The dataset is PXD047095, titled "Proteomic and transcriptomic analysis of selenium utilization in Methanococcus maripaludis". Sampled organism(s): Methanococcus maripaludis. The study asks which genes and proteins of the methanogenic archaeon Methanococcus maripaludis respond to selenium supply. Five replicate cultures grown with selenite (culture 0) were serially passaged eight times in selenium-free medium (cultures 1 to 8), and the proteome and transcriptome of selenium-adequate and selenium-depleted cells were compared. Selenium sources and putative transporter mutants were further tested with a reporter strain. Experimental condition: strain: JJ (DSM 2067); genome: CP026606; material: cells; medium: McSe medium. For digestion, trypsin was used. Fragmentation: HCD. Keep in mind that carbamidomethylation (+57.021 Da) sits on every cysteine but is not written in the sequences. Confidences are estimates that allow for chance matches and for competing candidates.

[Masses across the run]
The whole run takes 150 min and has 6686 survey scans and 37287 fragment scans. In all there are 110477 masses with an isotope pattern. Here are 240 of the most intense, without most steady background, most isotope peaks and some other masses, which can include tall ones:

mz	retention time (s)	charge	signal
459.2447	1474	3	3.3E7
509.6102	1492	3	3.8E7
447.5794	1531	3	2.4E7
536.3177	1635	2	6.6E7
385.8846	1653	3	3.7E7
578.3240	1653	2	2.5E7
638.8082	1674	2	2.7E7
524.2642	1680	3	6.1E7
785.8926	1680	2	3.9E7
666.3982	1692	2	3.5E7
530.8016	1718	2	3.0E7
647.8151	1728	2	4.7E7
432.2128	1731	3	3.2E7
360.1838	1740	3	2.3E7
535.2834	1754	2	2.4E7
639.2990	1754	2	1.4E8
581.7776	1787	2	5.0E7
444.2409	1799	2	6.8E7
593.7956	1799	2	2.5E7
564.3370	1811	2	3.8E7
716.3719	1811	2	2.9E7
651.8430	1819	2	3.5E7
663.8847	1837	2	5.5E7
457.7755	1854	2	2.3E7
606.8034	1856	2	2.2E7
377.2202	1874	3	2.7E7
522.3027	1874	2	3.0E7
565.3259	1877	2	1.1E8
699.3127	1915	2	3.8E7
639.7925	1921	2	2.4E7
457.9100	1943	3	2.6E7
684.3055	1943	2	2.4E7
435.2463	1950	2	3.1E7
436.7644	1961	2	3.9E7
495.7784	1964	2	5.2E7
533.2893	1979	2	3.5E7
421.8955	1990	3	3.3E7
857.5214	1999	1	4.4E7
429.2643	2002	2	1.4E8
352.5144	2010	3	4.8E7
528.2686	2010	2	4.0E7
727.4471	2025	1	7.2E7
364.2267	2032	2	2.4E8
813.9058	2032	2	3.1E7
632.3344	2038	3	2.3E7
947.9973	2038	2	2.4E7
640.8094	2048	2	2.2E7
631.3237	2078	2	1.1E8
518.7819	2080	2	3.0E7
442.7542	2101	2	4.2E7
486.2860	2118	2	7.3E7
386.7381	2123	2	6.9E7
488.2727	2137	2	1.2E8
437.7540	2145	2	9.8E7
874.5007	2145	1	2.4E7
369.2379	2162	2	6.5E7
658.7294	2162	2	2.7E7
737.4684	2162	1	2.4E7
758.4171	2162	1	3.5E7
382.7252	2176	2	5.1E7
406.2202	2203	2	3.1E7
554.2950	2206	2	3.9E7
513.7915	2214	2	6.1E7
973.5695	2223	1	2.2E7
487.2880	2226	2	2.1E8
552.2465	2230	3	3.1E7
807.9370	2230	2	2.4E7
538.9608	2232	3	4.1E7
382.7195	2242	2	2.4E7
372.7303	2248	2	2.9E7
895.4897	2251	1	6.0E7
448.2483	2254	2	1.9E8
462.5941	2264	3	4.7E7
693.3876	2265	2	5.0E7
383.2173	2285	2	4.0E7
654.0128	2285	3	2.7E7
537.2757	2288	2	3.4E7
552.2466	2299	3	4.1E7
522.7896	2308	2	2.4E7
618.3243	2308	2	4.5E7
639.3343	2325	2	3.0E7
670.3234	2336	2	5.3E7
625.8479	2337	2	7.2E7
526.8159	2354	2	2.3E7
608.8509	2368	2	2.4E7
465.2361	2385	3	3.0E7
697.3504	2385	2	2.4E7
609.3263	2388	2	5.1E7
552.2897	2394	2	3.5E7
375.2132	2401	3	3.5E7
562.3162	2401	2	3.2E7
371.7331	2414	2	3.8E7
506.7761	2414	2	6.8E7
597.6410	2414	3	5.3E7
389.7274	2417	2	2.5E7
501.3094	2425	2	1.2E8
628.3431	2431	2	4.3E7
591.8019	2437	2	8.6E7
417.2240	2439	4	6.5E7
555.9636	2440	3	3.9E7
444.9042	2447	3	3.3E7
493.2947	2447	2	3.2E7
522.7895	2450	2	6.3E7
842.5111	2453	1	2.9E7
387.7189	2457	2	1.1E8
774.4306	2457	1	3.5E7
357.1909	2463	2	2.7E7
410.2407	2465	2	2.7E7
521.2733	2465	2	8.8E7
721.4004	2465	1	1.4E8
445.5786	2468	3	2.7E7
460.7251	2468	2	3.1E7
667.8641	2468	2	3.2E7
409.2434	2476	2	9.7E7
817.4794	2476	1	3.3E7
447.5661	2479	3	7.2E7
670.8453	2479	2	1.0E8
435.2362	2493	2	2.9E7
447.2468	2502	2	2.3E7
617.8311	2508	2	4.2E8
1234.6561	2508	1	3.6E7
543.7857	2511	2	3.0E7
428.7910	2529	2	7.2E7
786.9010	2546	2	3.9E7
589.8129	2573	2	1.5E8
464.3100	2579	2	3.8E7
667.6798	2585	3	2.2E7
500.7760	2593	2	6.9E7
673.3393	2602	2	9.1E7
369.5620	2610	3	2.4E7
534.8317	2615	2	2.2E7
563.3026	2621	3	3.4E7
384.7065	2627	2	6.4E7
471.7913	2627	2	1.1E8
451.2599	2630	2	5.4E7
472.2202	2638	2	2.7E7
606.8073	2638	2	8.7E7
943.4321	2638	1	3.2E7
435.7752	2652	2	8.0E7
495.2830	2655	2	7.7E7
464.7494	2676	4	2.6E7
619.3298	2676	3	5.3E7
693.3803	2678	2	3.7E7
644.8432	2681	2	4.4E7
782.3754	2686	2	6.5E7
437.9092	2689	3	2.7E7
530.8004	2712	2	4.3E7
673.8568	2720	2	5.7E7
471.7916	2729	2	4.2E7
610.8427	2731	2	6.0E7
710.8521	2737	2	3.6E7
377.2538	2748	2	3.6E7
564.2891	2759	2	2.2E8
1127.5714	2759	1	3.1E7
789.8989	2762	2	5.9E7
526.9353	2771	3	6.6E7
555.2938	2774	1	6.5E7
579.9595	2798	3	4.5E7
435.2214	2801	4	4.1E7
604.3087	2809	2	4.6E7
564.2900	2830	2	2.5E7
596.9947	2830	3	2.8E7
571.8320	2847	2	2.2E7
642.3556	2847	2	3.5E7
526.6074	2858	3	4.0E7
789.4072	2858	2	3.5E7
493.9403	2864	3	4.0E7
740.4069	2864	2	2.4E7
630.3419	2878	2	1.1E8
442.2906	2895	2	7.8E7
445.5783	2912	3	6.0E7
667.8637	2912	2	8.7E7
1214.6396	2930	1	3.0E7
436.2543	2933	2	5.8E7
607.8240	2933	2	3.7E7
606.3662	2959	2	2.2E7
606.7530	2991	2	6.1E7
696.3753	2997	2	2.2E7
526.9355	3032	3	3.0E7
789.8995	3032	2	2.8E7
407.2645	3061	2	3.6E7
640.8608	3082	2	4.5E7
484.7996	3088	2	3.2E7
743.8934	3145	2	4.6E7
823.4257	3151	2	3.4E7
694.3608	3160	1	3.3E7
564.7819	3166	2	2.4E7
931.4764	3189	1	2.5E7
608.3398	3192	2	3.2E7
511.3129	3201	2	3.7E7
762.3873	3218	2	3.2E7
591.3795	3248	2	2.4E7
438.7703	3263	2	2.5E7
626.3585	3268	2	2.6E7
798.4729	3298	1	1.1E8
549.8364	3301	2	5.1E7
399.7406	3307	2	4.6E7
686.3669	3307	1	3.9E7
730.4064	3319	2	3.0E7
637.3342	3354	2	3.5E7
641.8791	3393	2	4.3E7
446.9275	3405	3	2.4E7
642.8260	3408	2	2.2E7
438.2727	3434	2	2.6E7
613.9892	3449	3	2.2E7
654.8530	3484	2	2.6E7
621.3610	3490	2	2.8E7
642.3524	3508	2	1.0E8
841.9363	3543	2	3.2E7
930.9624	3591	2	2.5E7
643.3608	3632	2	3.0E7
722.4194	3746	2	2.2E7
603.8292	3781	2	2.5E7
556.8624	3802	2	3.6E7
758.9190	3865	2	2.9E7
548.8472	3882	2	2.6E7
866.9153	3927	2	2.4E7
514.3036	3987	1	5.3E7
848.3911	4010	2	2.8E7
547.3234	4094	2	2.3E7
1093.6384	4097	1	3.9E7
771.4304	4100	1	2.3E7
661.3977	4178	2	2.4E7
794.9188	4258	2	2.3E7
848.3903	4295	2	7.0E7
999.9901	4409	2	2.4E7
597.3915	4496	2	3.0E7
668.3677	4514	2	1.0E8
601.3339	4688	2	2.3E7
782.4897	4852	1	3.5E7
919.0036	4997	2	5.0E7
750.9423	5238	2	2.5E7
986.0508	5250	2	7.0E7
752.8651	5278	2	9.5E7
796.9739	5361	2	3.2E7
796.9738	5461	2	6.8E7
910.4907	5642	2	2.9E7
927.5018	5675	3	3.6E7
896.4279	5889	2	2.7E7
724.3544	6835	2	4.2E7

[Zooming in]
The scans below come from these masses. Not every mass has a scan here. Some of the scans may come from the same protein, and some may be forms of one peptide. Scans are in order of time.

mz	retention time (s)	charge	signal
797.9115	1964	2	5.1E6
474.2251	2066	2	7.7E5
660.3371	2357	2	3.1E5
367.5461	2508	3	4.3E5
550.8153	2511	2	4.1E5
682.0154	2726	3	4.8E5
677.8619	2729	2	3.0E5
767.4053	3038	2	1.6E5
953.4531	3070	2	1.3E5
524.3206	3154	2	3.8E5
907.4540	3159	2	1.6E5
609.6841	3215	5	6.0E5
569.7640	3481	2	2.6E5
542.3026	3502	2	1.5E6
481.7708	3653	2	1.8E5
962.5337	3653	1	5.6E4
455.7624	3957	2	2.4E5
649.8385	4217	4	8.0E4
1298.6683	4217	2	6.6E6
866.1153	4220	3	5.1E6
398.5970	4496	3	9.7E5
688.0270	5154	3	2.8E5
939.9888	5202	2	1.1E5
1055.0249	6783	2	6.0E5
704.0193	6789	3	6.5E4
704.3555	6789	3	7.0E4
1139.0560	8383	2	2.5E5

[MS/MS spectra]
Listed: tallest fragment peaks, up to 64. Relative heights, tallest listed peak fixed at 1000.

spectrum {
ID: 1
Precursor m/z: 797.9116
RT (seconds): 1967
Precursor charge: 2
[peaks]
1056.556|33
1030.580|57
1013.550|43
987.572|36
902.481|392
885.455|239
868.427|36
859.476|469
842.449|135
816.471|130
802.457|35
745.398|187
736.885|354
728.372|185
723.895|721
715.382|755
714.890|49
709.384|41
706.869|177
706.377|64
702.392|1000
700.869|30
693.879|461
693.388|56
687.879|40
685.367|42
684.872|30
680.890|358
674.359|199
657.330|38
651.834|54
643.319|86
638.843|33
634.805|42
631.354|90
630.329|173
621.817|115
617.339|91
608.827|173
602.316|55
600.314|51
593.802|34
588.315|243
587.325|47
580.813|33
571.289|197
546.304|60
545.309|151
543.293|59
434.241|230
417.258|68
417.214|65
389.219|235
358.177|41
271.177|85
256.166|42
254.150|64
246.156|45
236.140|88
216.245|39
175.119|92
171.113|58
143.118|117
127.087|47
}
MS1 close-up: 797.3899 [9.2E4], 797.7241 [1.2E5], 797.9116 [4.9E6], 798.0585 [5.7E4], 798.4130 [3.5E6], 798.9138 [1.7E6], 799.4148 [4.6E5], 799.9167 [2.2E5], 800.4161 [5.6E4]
Leading candidate: no reliable match

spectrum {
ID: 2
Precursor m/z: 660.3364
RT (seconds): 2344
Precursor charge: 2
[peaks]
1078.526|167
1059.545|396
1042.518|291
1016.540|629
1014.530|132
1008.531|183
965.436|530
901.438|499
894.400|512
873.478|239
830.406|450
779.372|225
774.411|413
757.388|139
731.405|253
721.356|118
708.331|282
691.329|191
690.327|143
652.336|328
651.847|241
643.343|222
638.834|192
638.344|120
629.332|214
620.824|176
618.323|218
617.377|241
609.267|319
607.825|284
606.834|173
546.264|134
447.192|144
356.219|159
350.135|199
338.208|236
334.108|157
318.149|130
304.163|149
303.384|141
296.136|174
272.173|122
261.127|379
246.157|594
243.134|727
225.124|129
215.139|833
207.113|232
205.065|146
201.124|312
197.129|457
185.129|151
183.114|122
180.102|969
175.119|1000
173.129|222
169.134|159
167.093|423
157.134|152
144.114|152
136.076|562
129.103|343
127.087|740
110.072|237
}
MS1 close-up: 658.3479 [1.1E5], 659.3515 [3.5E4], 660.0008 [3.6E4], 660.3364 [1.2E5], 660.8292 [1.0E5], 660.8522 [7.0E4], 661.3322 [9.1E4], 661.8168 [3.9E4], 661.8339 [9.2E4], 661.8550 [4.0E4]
Leading candidate: IM[+15.9949]GEVLGK[+43.0058]EER (confidence 0.70)
From: Iron complex transport system substrate-binding protein (yclQ, A0A2L1CCE8), if the peptide is right
Peaks accounted for:
y1 175.119
b2-CH4SO 197.129
y6 774.411
y9 1059.545
b2 261.127
y9-NH3 1042.518
y7 873.478
y2 304.163
b4 447.192
y6-NH3 757.388
b5 546.264
b3 318.149

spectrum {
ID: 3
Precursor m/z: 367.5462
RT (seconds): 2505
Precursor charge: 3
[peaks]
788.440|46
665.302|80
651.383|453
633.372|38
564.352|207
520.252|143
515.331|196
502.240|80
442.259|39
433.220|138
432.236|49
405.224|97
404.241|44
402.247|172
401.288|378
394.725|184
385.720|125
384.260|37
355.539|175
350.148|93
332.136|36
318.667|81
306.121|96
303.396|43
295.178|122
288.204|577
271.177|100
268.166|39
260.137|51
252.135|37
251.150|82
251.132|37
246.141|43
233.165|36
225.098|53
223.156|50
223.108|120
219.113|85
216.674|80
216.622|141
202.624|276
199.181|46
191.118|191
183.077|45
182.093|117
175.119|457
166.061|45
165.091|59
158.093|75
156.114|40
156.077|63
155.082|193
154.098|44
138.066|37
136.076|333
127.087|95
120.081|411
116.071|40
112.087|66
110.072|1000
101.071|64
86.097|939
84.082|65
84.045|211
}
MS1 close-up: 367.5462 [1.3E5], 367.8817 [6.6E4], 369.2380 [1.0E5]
Leading candidate: QALHSYILR (confidence 0.99)
From: 23S rRNA pseudouridine1911/1915/1917 synthase (rluD, A0A2L1CCY8)
Peaks accounted for:
imm. H 110.072
imm. L/I 86.097
y2 288.204
y1 175.119
y5 651.383
y3 401.288
imm. Y 136.076
imm. Q-NH3 84.045
y4 564.352
y6²⁺ 394.725
b5-NH3 520.252
b4-H2O²⁺ 216.622
b4-NH3 433.220
y6-H2O²⁺ 385.720
b3-H2O 295.178
b2-H2O 182.093
y2-NH3 271.177
internal-LH 251.150
y1-NH3 158.093
imm. R-NH3 112.087
a1 101.071
internal-HS 225.098
b5-H2O²⁺ 260.137
internal-LH-CO 223.156
b4-H2O 432.236
y6 788.440
b2-NH3 183.077
y7-H2O²⁺ 442.259
y5-H2O 633.372
y3-NH3 384.260

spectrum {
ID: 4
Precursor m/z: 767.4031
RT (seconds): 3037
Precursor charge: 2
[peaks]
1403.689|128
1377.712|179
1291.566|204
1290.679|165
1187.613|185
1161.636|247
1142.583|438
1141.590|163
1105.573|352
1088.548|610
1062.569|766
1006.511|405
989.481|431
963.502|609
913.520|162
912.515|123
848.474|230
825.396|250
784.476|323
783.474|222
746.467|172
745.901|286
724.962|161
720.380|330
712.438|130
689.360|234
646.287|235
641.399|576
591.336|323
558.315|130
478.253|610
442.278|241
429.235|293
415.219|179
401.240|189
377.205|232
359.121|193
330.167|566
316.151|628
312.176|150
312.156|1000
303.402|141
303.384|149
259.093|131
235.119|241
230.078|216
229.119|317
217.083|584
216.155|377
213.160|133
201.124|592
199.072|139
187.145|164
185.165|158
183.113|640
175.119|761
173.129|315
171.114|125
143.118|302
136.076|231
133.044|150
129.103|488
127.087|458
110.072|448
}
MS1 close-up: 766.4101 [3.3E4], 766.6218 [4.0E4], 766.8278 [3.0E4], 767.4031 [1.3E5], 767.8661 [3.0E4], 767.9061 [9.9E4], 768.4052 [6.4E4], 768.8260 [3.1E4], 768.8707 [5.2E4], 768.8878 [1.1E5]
Leading candidate: none found

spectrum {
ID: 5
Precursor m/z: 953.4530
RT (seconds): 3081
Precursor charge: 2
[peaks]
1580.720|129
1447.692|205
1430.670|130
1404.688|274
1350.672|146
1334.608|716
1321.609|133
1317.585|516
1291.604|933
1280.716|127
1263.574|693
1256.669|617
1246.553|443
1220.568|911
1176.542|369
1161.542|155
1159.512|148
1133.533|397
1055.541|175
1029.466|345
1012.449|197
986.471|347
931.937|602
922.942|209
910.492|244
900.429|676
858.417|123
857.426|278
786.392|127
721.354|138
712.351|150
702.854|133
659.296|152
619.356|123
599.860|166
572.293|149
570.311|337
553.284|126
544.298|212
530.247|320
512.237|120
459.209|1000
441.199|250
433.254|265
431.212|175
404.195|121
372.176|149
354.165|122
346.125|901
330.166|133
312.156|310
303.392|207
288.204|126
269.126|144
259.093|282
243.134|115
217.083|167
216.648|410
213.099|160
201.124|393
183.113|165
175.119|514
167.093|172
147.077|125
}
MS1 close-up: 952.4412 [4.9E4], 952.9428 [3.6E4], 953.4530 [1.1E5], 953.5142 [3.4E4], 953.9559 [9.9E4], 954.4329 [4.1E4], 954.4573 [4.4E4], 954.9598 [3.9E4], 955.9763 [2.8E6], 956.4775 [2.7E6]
Leading candidate: ISEEIASFENSEHSK[+43.0058]R (confidence 0.90)
From: Chromosome partition protein Smc (smc, A0A2L1CC80)
Peaks accounted for:
b4 459.209
internal-SEE 346.125
y11 1334.608
y10 1263.574
y7 900.429
y11-NH3 1317.585
y1 175.119
y10-NH3 1246.553
b2 201.124
y9 1176.542
y8 1029.466
y4 570.311
b3-H2O 312.156
internal-EE 259.093
y3 433.254
b4-H2O 441.199
a5 544.298
y12 1447.692
y8-NH3 1012.449
a4 431.212
internal-SE 217.083
b2-H2O 183.113
y11-NH3²⁺ 659.296
b7-H2O 712.351
b5 572.293
internal-EEI 372.176
y9-NH3 1159.512
b3 330.166
y12-NH3 1430.670
y6 786.392
y4-NH3 553.284
internal-EEI-H2O 354.165
internal-EI 243.134

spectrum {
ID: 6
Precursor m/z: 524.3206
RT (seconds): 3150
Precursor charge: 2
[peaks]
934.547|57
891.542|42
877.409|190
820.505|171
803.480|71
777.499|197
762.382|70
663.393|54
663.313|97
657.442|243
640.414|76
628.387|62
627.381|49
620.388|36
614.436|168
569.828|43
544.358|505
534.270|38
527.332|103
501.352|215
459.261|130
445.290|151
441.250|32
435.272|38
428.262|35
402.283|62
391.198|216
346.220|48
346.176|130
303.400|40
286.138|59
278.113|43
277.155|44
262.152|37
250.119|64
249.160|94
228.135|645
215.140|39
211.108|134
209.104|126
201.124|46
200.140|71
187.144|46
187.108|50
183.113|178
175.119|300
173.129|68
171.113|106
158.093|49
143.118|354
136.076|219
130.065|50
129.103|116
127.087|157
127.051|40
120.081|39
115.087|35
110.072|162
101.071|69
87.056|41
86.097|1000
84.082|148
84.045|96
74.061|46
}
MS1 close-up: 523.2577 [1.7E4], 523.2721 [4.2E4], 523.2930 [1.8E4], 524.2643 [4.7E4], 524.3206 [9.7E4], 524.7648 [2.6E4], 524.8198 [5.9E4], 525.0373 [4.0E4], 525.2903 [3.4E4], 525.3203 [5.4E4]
Leading candidate: LNYIVVK[+43.0058]R (confidence 0.90)
From: Chromosome partition protein Smc (smc, A0A2L1CC80)
Peaks accounted for:
imm. L/I 86.097
b2 228.135
y4 544.358
y1 175.119
y5 657.442
imm. Y 136.076
b3 391.198
y6 820.505
y3 445.290
b2-NH3 211.108
y7-NH3²⁺ 459.261
y4-NH3 527.332
internal-YI-CO 249.160
y5-NH3 640.414
y6-NH3 803.480
a2 200.140
internal-NY-CO 250.119
y7 934.547
y1-NH3 158.093
y2 346.220
internal-YI 277.155
internal-NY 278.113
imm. N 87.056
y3-NH3 428.262

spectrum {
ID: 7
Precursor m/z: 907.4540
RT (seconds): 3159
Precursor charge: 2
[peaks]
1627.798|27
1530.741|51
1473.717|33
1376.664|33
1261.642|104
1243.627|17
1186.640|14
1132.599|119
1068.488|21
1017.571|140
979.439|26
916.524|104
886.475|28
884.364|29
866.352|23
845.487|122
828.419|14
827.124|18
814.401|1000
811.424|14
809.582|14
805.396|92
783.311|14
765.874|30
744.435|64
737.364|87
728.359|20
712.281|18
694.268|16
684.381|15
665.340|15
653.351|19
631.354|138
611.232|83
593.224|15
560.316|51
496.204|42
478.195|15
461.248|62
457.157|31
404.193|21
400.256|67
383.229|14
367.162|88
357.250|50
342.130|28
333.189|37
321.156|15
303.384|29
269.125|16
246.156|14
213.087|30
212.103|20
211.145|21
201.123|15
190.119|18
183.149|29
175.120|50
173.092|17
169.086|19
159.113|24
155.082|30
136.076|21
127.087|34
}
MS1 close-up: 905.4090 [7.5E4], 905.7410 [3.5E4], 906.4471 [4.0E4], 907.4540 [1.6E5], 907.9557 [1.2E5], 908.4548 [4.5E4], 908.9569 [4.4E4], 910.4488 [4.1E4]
Leading candidate: SVPGPDEDTATIAVQSAR (confidence 0.99)
From: Hydroxymethylglutaryl-CoA synthase (MMP1211, Q6LXY3)
Peaks accounted for:
y16²⁺ 814.401
y10 1017.571
y6 631.354
y8 845.487
y11 1132.599
y9 916.524
y12 1261.642
y16-H2O²⁺ 805.396
internal-PGPD 367.162
y14²⁺ 737.364
internal-PGPDED 611.232
y7 744.435
y4 461.248
y15 1530.741
y5 560.316
y1 175.120
internal-PGPDE 496.204
y3 333.189
internal-PG-CO 127.087
y14 1473.717
y13 1376.664
internal-PDED 457.157
internal-PG 155.082
y15²⁺ 765.874
internal-PD 213.087
internal-PDE 342.130
y16 1627.798
a2 159.113
y14-H2O²⁺ 728.359
internal-TA 173.092
y12-H2O 1243.627
y2 246.156

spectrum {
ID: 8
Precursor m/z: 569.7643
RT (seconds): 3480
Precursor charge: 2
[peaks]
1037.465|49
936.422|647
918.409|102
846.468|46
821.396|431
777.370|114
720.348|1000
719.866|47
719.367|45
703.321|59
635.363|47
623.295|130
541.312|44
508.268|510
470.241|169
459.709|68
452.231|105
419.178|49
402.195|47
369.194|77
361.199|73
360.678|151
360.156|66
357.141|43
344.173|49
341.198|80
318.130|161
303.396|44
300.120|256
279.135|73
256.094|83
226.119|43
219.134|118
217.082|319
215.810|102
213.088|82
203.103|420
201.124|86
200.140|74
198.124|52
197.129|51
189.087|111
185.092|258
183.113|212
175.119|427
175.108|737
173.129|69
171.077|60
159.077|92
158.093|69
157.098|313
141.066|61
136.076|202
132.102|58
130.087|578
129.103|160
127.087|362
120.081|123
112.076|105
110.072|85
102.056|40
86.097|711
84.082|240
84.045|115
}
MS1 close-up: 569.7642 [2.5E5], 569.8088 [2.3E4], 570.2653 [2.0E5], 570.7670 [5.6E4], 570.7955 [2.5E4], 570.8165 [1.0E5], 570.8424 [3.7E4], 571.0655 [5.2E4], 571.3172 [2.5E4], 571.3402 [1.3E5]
Leading candidate: TTDTPDFWR (confidence 0.99)
From: Hydroxymethylglutaryl-CoA synthase (MMP1211, Q6LXY3) (or a close relative)
Peaks accounted for:
y5 720.348
a2 175.108
y7 936.422
y3 508.268
y6 821.396
y1 175.119
b2 203.103
internal-TD 217.082
b2-H2O 185.092
b3-H2O 300.120
b3 318.130
y5²⁺ 360.678
y4 623.295
imm. F 120.081
internal-TD-CO 189.087
y7-H2O 918.409
internal-PD 213.088
y2 361.199
y1-NH3 158.093
y7-H2O²⁺ 459.709
internal-PDF 360.156
y5-NH3 703.321
y2-NH3 344.173
b4 419.178
y8 1037.465
y6-H2O²⁺ 402.195

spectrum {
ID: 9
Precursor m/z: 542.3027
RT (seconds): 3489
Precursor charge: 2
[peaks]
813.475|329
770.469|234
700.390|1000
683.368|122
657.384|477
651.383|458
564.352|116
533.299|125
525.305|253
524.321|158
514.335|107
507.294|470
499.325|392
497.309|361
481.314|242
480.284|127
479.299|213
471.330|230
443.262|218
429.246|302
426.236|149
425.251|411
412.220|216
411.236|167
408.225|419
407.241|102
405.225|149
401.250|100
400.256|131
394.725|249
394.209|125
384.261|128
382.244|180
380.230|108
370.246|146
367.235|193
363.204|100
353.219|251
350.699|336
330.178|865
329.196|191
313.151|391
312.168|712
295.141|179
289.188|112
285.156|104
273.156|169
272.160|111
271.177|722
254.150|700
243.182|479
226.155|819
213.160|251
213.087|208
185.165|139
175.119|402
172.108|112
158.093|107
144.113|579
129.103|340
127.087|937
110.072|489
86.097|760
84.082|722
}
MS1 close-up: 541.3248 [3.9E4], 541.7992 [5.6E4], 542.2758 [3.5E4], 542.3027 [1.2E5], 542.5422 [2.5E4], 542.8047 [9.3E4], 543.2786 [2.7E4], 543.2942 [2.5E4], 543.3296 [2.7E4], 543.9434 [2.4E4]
Compared with scan 3, this peptide measures about 17.03 Da lighter. The peaks in common include that scan's y1, y4, y5 and y6²⁺.
Leading candidate: [-17.0265]-QALHSYILR (confidence 0.99)
From: 23S rRNA pseudouridine1911/1915/1917 synthase (rluD, A0A2L1CCY8)
Peaks accounted for:
imm. L/I 86.097
y2-NH3 271.177
imm. H 110.072
y5 651.383
y1 175.119
y6²⁺ 394.725
y3-NH3 384.261
parent-H2O²⁺ 533.299
y4 564.352
y1-NH3 158.093

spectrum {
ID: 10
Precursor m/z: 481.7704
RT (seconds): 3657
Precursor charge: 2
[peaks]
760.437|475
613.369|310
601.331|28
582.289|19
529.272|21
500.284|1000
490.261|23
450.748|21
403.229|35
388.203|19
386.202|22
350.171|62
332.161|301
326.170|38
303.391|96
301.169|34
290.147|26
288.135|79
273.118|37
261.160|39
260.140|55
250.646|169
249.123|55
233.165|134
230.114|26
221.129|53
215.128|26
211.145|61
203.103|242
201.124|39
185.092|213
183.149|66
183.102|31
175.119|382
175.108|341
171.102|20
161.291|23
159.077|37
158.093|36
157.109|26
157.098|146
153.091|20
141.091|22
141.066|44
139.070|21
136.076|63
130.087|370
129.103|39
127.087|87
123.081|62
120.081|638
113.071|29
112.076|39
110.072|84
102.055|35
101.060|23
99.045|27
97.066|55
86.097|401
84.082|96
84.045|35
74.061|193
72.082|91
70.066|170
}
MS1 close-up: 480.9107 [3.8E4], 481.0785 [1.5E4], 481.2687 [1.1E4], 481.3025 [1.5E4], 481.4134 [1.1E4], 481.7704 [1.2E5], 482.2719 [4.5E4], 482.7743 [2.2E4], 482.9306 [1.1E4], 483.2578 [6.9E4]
Leading candidate: TTFLPLDR (confidence 0.99)
From: Chromosome partition protein Smc (smc, A0A2L1CC80)
Peaks accounted for:
y4 500.284
imm. F 120.081
y6 760.437
imm. L/I 86.097
y1 175.119
a2 175.108
y5 613.369
b3-H2O 332.161
b2 203.103
b2-H2O 185.092
a1 74.061
imm. P 70.066
y4²⁺ 250.646
internal-FL-CO 233.165
internal-LP-CO 183.149
b3 350.171
internal-LP 211.145
internal-TF 249.123
internal-TF-CO 221.129
internal-FL 261.160
internal-PLD 326.170
y2-NH3 273.118
y1-NH3 158.093
y3 403.229
y2 290.147
y1-H2O 157.109
y3-NH3 386.202

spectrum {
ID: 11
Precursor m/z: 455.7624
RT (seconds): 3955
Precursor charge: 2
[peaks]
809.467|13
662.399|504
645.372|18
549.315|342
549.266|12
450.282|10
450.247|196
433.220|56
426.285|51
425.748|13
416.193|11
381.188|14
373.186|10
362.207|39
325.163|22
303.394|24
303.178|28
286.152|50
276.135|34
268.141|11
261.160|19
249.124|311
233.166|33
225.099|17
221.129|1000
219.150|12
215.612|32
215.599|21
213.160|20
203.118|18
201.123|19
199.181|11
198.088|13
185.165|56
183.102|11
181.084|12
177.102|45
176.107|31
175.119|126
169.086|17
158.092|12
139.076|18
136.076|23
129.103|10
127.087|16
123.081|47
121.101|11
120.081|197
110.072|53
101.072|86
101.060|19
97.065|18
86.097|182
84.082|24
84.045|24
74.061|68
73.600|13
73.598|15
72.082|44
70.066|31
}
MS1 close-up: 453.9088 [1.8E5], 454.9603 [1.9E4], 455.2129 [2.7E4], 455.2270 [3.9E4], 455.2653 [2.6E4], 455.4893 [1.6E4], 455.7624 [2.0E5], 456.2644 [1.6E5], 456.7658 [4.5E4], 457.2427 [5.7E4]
Leading candidate: TFLVFQR (confidence 0.99)
From: Uncharacterized protein (HNP96_001890, A0A2L1C9C2)
Peaks accounted for:
a2 221.129
y5 662.399
y4 549.315
b2 249.124
imm. F 120.081
y3 450.247
imm. L/I 86.097
y1 175.119
imm. Q 101.072
a1 74.061
internal-LV-CO 185.165
y3-NH3 433.220
y2-NH3 286.152
imm. V 72.082
b3 362.207
internal-FQ 276.135
internal-FL-CO 233.166
y2 303.178
imm. Q-NH3 84.045
internal-LV 213.160
internal-FL 261.160
y5-NH3 645.372
y6 809.467
y1-NH3 158.092

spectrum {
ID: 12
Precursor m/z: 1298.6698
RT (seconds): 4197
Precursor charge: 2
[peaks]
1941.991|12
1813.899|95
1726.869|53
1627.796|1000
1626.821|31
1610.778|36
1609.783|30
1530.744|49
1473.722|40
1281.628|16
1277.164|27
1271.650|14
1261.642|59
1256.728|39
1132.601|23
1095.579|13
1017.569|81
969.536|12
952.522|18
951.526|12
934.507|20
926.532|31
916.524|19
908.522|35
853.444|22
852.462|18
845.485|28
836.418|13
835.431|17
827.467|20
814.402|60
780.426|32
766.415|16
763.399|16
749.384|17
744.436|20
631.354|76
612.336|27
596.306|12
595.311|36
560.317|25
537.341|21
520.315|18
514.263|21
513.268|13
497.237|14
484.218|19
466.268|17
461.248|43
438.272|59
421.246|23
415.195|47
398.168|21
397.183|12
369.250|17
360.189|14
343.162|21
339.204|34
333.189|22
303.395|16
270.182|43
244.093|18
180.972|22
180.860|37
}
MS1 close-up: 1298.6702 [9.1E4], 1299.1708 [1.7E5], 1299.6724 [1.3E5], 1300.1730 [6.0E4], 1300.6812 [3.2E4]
Relative to scan 7, this peptide measures about 782.43 Da heavier. Shared peaks include scan 7's y9, y10, y11, y12, y14, y15, y16 and y16²⁺.
Leading candidate: GLVVNEK[+43.0058]SVPGPDEDTATIAVQSAR (confidence 0.90)
From: Hydroxymethylglutaryl-CoA synthase (MMP1211, Q6LXY3)
Peaks accounted for:
y16 1627.796
y18 1813.899
y10 1017.569
y6 631.354
y16²⁺ 814.402
y12 1261.642
y17 1726.869
y15 1530.744
internal-NEK[+43.0058] 415.195
b3 270.182
y4 461.248
y14 1473.722
y16-NH3 1610.778
b6-NH3 595.311
y16-H2O 1609.783
y8 845.485
b6 612.336
y5 560.317
y11 1132.601
y3 333.189
b8-NH3 853.444
internal-VNEK[+43.0058] 514.263
internal-VNE 343.162
y7 744.436
y9 916.524
internal-NE 244.093
b8-H2O 852.462
b5-NH3 466.268
b4 369.250
b7-NH3 766.415
b9-H2O 951.526
b9 969.536
internal-NEK[+43.0058]-H2O 397.183

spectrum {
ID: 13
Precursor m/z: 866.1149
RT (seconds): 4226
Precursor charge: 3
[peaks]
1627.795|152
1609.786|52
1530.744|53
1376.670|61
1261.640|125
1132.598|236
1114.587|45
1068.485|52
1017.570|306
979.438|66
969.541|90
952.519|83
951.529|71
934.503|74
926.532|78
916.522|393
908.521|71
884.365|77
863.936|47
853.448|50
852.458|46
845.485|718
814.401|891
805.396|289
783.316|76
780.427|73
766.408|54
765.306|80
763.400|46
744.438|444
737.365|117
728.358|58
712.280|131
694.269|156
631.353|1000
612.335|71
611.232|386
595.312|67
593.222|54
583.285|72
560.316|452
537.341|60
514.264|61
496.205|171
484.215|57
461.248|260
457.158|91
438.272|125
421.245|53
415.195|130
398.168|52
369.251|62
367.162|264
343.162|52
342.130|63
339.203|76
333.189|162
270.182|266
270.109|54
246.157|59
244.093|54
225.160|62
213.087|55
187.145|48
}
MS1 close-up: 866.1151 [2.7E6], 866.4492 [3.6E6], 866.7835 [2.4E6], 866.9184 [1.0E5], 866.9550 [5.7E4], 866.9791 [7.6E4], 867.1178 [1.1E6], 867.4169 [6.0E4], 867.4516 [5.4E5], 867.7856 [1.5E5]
Leading candidate: none found

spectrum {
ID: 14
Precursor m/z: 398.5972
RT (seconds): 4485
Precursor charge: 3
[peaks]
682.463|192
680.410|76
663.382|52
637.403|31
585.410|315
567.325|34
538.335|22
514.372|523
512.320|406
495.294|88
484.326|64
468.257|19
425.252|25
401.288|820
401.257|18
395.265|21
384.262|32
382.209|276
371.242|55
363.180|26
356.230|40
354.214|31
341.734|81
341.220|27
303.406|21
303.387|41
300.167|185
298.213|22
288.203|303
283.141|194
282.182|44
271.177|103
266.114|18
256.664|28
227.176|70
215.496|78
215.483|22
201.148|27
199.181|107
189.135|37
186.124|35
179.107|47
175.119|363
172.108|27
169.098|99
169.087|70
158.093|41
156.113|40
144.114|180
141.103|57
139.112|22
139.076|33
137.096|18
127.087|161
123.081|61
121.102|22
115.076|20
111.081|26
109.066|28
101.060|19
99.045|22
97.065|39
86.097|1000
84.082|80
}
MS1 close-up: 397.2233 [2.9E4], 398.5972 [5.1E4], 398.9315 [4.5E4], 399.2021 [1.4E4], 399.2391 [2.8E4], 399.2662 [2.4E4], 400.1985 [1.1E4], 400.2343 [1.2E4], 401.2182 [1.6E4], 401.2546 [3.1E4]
Leading candidate: K[+43.0058]QVLPAIIIR (confidence 0.55); else [+43.0058]-KQVLPAIIIR (confidence 0.35)
From: Large ribosomal subunit protein uL14 (rpl14, Q6LXE3)
Peaks accounted for, taking the likeliest candidate:
imm. L/I 86.097
y3 401.288
y4 514.372
b4 512.320
y1 175.119
y5 585.410
y2 288.203
b3-NH3 382.209
b2-NH3 283.141
y6 682.463
b2 300.167
a1 144.114
internal-II-CO 199.181
y2-NH3 271.177
internal-PA 169.098
b4-NH3 495.294
y6²⁺ 341.734
b6 680.410
internal-II 227.176
a4 484.326
internal-PA-CO 141.103
a3 371.242
b6-NH3 663.382
internal-LPA 282.182
y1-NH3 158.093
y3-NH3 384.262
b4²⁺ 256.664
internal-QVL 341.220
y3²⁺ 201.148
internal-AII 298.213
internal-LPAI 395.265

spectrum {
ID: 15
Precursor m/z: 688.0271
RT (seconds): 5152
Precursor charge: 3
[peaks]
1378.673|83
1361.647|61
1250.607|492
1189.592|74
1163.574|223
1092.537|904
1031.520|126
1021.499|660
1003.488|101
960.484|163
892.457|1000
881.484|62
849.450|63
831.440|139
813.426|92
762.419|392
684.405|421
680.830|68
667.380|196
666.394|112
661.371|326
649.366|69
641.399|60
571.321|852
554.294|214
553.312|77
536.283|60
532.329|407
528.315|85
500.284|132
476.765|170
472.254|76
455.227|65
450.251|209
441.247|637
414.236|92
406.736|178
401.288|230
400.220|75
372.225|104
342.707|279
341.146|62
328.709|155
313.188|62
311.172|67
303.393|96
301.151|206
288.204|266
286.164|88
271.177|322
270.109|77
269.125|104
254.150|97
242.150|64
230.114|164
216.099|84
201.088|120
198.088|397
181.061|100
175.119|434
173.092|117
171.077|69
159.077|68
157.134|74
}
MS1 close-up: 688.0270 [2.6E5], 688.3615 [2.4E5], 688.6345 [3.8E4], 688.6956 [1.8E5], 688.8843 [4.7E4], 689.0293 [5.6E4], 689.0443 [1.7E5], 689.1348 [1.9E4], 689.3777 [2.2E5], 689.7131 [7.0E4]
Leading candidate: unassigned

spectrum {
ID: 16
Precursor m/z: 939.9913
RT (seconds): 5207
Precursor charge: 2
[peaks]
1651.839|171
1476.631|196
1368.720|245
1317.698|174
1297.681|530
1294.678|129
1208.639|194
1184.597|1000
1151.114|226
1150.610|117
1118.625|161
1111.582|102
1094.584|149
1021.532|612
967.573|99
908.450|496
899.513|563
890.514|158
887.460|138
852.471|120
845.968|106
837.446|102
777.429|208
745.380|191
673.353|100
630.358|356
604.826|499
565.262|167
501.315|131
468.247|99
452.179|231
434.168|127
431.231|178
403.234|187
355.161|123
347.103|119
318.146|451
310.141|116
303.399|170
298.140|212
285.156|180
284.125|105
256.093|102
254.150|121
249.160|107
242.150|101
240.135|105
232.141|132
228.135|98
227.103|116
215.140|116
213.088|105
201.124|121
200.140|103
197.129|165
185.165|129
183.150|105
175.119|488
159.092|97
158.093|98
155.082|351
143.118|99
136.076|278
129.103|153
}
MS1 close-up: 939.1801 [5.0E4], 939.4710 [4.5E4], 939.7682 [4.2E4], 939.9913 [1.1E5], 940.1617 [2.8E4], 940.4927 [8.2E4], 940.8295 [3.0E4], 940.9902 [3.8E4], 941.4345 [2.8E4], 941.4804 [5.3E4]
Leading candidate: INGPEALYLYDEGIVGR (confidence 0.90)
From: Chromosome partition protein Smc (smc, A0A2L1CC80)
Peaks accounted for:
y10 1184.597
y9 1021.532
y11 1297.681
y8 908.450
y1 175.119
y6 630.358
internal-GP 155.082
imm. Y 136.076
y12 1368.720
internal-PEA 298.140
y7 745.380
b3 285.156
y15 1651.839
b6-NH3 565.262
y2 232.141
y5 501.315
internal-GPEA 355.161
internal-PE 227.103
internal-GPE 284.125
a2 200.140
y1-NH3 158.093
b2 228.135

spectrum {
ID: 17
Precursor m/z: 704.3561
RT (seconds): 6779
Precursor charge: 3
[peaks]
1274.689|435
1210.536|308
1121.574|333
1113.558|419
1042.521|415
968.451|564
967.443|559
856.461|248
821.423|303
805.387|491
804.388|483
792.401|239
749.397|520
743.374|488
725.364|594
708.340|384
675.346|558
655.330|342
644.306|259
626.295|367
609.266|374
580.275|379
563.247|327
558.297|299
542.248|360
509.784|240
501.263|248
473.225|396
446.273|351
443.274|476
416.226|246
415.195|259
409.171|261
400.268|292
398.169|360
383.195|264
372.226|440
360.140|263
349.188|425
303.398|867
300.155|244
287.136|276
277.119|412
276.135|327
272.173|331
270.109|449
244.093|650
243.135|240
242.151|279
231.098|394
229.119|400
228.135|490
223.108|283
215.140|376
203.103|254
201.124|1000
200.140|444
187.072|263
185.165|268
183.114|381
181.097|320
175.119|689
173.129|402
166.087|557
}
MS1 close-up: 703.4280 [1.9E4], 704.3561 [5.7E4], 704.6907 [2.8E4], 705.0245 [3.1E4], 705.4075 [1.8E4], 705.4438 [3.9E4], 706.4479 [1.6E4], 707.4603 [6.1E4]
Leading candidate: TEELISIINEYENDLASR selected as M+2 (confidence 0.99)
From: Iron complex transport system substrate-binding protein (yclQ, A0A2L1CCE8)
Peaks accounted for:
y1 175.119
y8 M+1 968.451
y8 967.443
y6 675.346
y7 M+1 805.387
y7 804.388
b4 473.225
b2 231.098
y4 446.273
b6-H2O 655.330
y10 1210.536
b3 360.140
a2 203.103

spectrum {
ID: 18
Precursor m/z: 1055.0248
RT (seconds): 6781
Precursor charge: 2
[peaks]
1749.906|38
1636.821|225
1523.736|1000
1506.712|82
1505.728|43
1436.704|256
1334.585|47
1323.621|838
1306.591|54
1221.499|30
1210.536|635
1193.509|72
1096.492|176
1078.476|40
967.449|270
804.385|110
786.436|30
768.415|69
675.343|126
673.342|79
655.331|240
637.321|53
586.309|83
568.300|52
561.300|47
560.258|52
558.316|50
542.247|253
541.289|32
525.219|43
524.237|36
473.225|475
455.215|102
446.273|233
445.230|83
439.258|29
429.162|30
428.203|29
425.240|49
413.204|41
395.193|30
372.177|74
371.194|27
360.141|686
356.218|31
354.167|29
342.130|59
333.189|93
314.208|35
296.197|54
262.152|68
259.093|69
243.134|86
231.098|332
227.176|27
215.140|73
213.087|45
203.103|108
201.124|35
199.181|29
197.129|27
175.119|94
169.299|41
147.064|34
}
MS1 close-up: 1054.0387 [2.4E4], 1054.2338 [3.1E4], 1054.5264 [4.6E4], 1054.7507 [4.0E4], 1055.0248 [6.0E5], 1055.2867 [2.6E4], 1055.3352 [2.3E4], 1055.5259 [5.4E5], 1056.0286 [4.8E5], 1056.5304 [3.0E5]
Leading candidate: TEELISIINEYENDLASR (confidence 0.99)
From: Iron complex transport system substrate-binding protein (yclQ, A0A2L1CCE8)
Peaks accounted for:
y13 1523.736
y11 1323.621
b3 360.141
y10 1210.536
b4 473.225
b2 231.098
y8 967.449
y12 1436.704
b6-H2O 655.331
y4 446.273
y14 1636.821
y9 1096.492
y6 675.343
y7 804.385
a2 203.103
b4-H2O 455.215
y1 175.119
y3 333.189
internal-EL 243.134
b5 586.309
a4 445.230
y13-NH3 1506.712
b6 673.342
internal-EEL 372.177
internal-EL-CO 215.140
y10-NH3 1193.509
internal-EE 259.093
b7-H2O 768.415
y2 262.152
b3-H2O 342.130
internal-LIS-H2O 296.197
y11-NH3 1306.591
b5-H2O 568.300
a5 558.316
y5 561.300
b2-H2O 213.087
y13-H2O 1505.728
y9-H2O 1078.476
y15 1749.906
internal-IS 201.124
internal-LIS 314.208
internal-ELI 356.218
internal-EEL-H2O 354.167
internal-LI-CO 199.181
internal-LI 227.176

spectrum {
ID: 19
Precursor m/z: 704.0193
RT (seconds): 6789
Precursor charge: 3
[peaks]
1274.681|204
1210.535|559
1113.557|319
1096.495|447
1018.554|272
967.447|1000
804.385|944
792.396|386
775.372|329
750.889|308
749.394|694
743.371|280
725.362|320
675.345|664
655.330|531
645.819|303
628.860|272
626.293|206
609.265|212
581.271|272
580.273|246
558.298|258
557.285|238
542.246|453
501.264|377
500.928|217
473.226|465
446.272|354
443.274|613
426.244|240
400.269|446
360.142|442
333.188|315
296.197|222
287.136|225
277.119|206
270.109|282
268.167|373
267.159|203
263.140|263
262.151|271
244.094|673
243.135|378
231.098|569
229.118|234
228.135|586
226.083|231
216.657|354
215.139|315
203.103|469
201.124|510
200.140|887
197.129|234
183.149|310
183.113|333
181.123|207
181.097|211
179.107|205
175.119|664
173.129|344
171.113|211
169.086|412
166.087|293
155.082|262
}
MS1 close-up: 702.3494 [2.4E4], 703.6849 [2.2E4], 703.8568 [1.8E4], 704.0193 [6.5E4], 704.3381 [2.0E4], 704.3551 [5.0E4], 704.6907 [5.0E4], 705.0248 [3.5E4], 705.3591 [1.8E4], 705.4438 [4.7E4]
Leading candidate: TEELISIINEYENDLASR selected as M+1 (confidence 0.99)
From: Iron complex transport system substrate-binding protein (yclQ, A0A2L1CCE8)
Peaks accounted for:
y8 967.447
y7 804.385
y1 175.119
y6 675.345
b2 231.098
y10 1210.535
b6-H2O 655.330
a2 203.103
b4 473.226
y9 1096.495
b3 360.142
y4 446.272
y3 333.188
y2 262.151

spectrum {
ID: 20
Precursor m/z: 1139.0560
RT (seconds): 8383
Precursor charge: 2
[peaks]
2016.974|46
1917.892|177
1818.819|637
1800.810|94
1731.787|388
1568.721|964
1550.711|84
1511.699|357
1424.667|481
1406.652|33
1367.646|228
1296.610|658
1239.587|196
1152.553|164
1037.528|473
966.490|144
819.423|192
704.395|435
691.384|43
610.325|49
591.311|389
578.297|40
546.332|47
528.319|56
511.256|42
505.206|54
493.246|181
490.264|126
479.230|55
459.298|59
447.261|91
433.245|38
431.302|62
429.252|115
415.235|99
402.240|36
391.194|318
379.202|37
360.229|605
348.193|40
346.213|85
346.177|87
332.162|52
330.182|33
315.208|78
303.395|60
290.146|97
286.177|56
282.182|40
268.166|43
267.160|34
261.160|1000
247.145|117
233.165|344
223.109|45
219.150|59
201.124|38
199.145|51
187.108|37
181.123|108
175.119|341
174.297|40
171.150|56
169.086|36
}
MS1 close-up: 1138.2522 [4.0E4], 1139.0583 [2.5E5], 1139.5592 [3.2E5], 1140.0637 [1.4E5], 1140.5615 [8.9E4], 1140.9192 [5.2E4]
Leading candidate: IFVVSYGSGAGSDAFDITVTDR (confidence 0.99)
From: Hydroxymethylglutaryl-CoA synthase (MMP1211, Q6LXY3) (or a close relative)
Peaks accounted for:
b2 261.160
y16 1568.721
y12 1296.610
y18 1818.819
b3 360.229
y14 1424.667
y9 1037.528
y6 704.395
y5 591.311
y17 1731.787
y15 1511.699
a2 233.165
y1 175.119
y3 391.194
y13 1367.646
y11 1239.587
y7 819.423
y19 1917.892
y10 1152.553
y8 966.490
y4 490.264
internal-FV 247.145
y2 290.146
y18-H2O 1800.810
internal-FVV 346.213
y16-H2O 1550.711
a4 431.302
b4 459.298
internal-FV-CO 219.150
internal-VV-CO 171.150
b5-H2O 528.319
internal-VVS 286.177
internal-VV 199.145
b5 546.332
internal-VVS-H2O 268.166
b6-H2O 691.384
internal-FVVS 433.245
internal-TV 201.124
internal-VS 187.108
y14-H2O 1406.652

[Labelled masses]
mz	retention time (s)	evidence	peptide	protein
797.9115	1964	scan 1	no label	-
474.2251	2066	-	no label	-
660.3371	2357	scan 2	IM[+15.9949]GEVLGK[+43.0058]EER (uncertain)	yclQ, if the peptide is right
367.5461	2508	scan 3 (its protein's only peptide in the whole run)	QALHSYILR	rluD (rests on one peptide)
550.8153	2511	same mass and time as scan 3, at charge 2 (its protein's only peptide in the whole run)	QALHSYILR	rluD (rests on one peptide)
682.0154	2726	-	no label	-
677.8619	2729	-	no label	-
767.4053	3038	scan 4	no label	-
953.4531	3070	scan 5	ISEEIASFENSEHSK[+43.0058]R	smc
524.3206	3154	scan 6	LNYIVVK[+43.0058]R	smc
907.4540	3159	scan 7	SVPGPDEDTATIAVQSAR	MMP1211
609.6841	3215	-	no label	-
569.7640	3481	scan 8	TTDTPDFWR	MMP1211 (or a close relative)
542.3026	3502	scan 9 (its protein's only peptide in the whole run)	[-17.0265]-QALHSYILR	rluD (rests on one peptide)
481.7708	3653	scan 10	TTFLPLDR	smc
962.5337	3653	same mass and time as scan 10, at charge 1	TTFLPLDR	smc
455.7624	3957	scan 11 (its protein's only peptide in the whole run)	TFLVFQR	Uncharacterized protein (A0A2L1C9C2) (rests on one peptide)
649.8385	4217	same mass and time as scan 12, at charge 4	GLVVNEK[+43.0058]SVPGPDEDTATIAVQSAR	MMP1211
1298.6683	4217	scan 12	GLVVNEK[+43.0058]SVPGPDEDTATIAVQSAR	MMP1211
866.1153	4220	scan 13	no label	-
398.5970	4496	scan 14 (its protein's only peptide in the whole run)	K[+43.0058]QVLPAIIIR (site uncertain)	rpl14 (rests on one peptide)
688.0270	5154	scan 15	no label	-
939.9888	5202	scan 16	INGPEALYLYDEGIVGR	smc
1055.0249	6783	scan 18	TEELISIINEYENDLASR	yclQ
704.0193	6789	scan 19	TEELISIINEYENDLASR selected as M+1	yclQ
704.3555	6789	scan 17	TEELISIINEYENDLASR selected as M+2	yclQ
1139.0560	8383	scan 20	IFVVSYGSGAGSDAFDITVTDR	MMP1211 (or a close relative)

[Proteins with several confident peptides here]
- Scans 5, 6, 10 and 16: 4 peptides of Chromosome partition protein Smc (smc, A0A2L1CC80). These scans cover residues 570-577, 596-620 and 804-819 of its 1192 residues.
- Scans 7, 8, 12 and 20: 4 peptides of Hydroxymethylglutaryl-CoA synthase (MMP1211, Q6LXY3). These scans cover residues 37-61, 183-191 and 293-314 of its 349 residues. 2 of the peptides could also come from a close relative.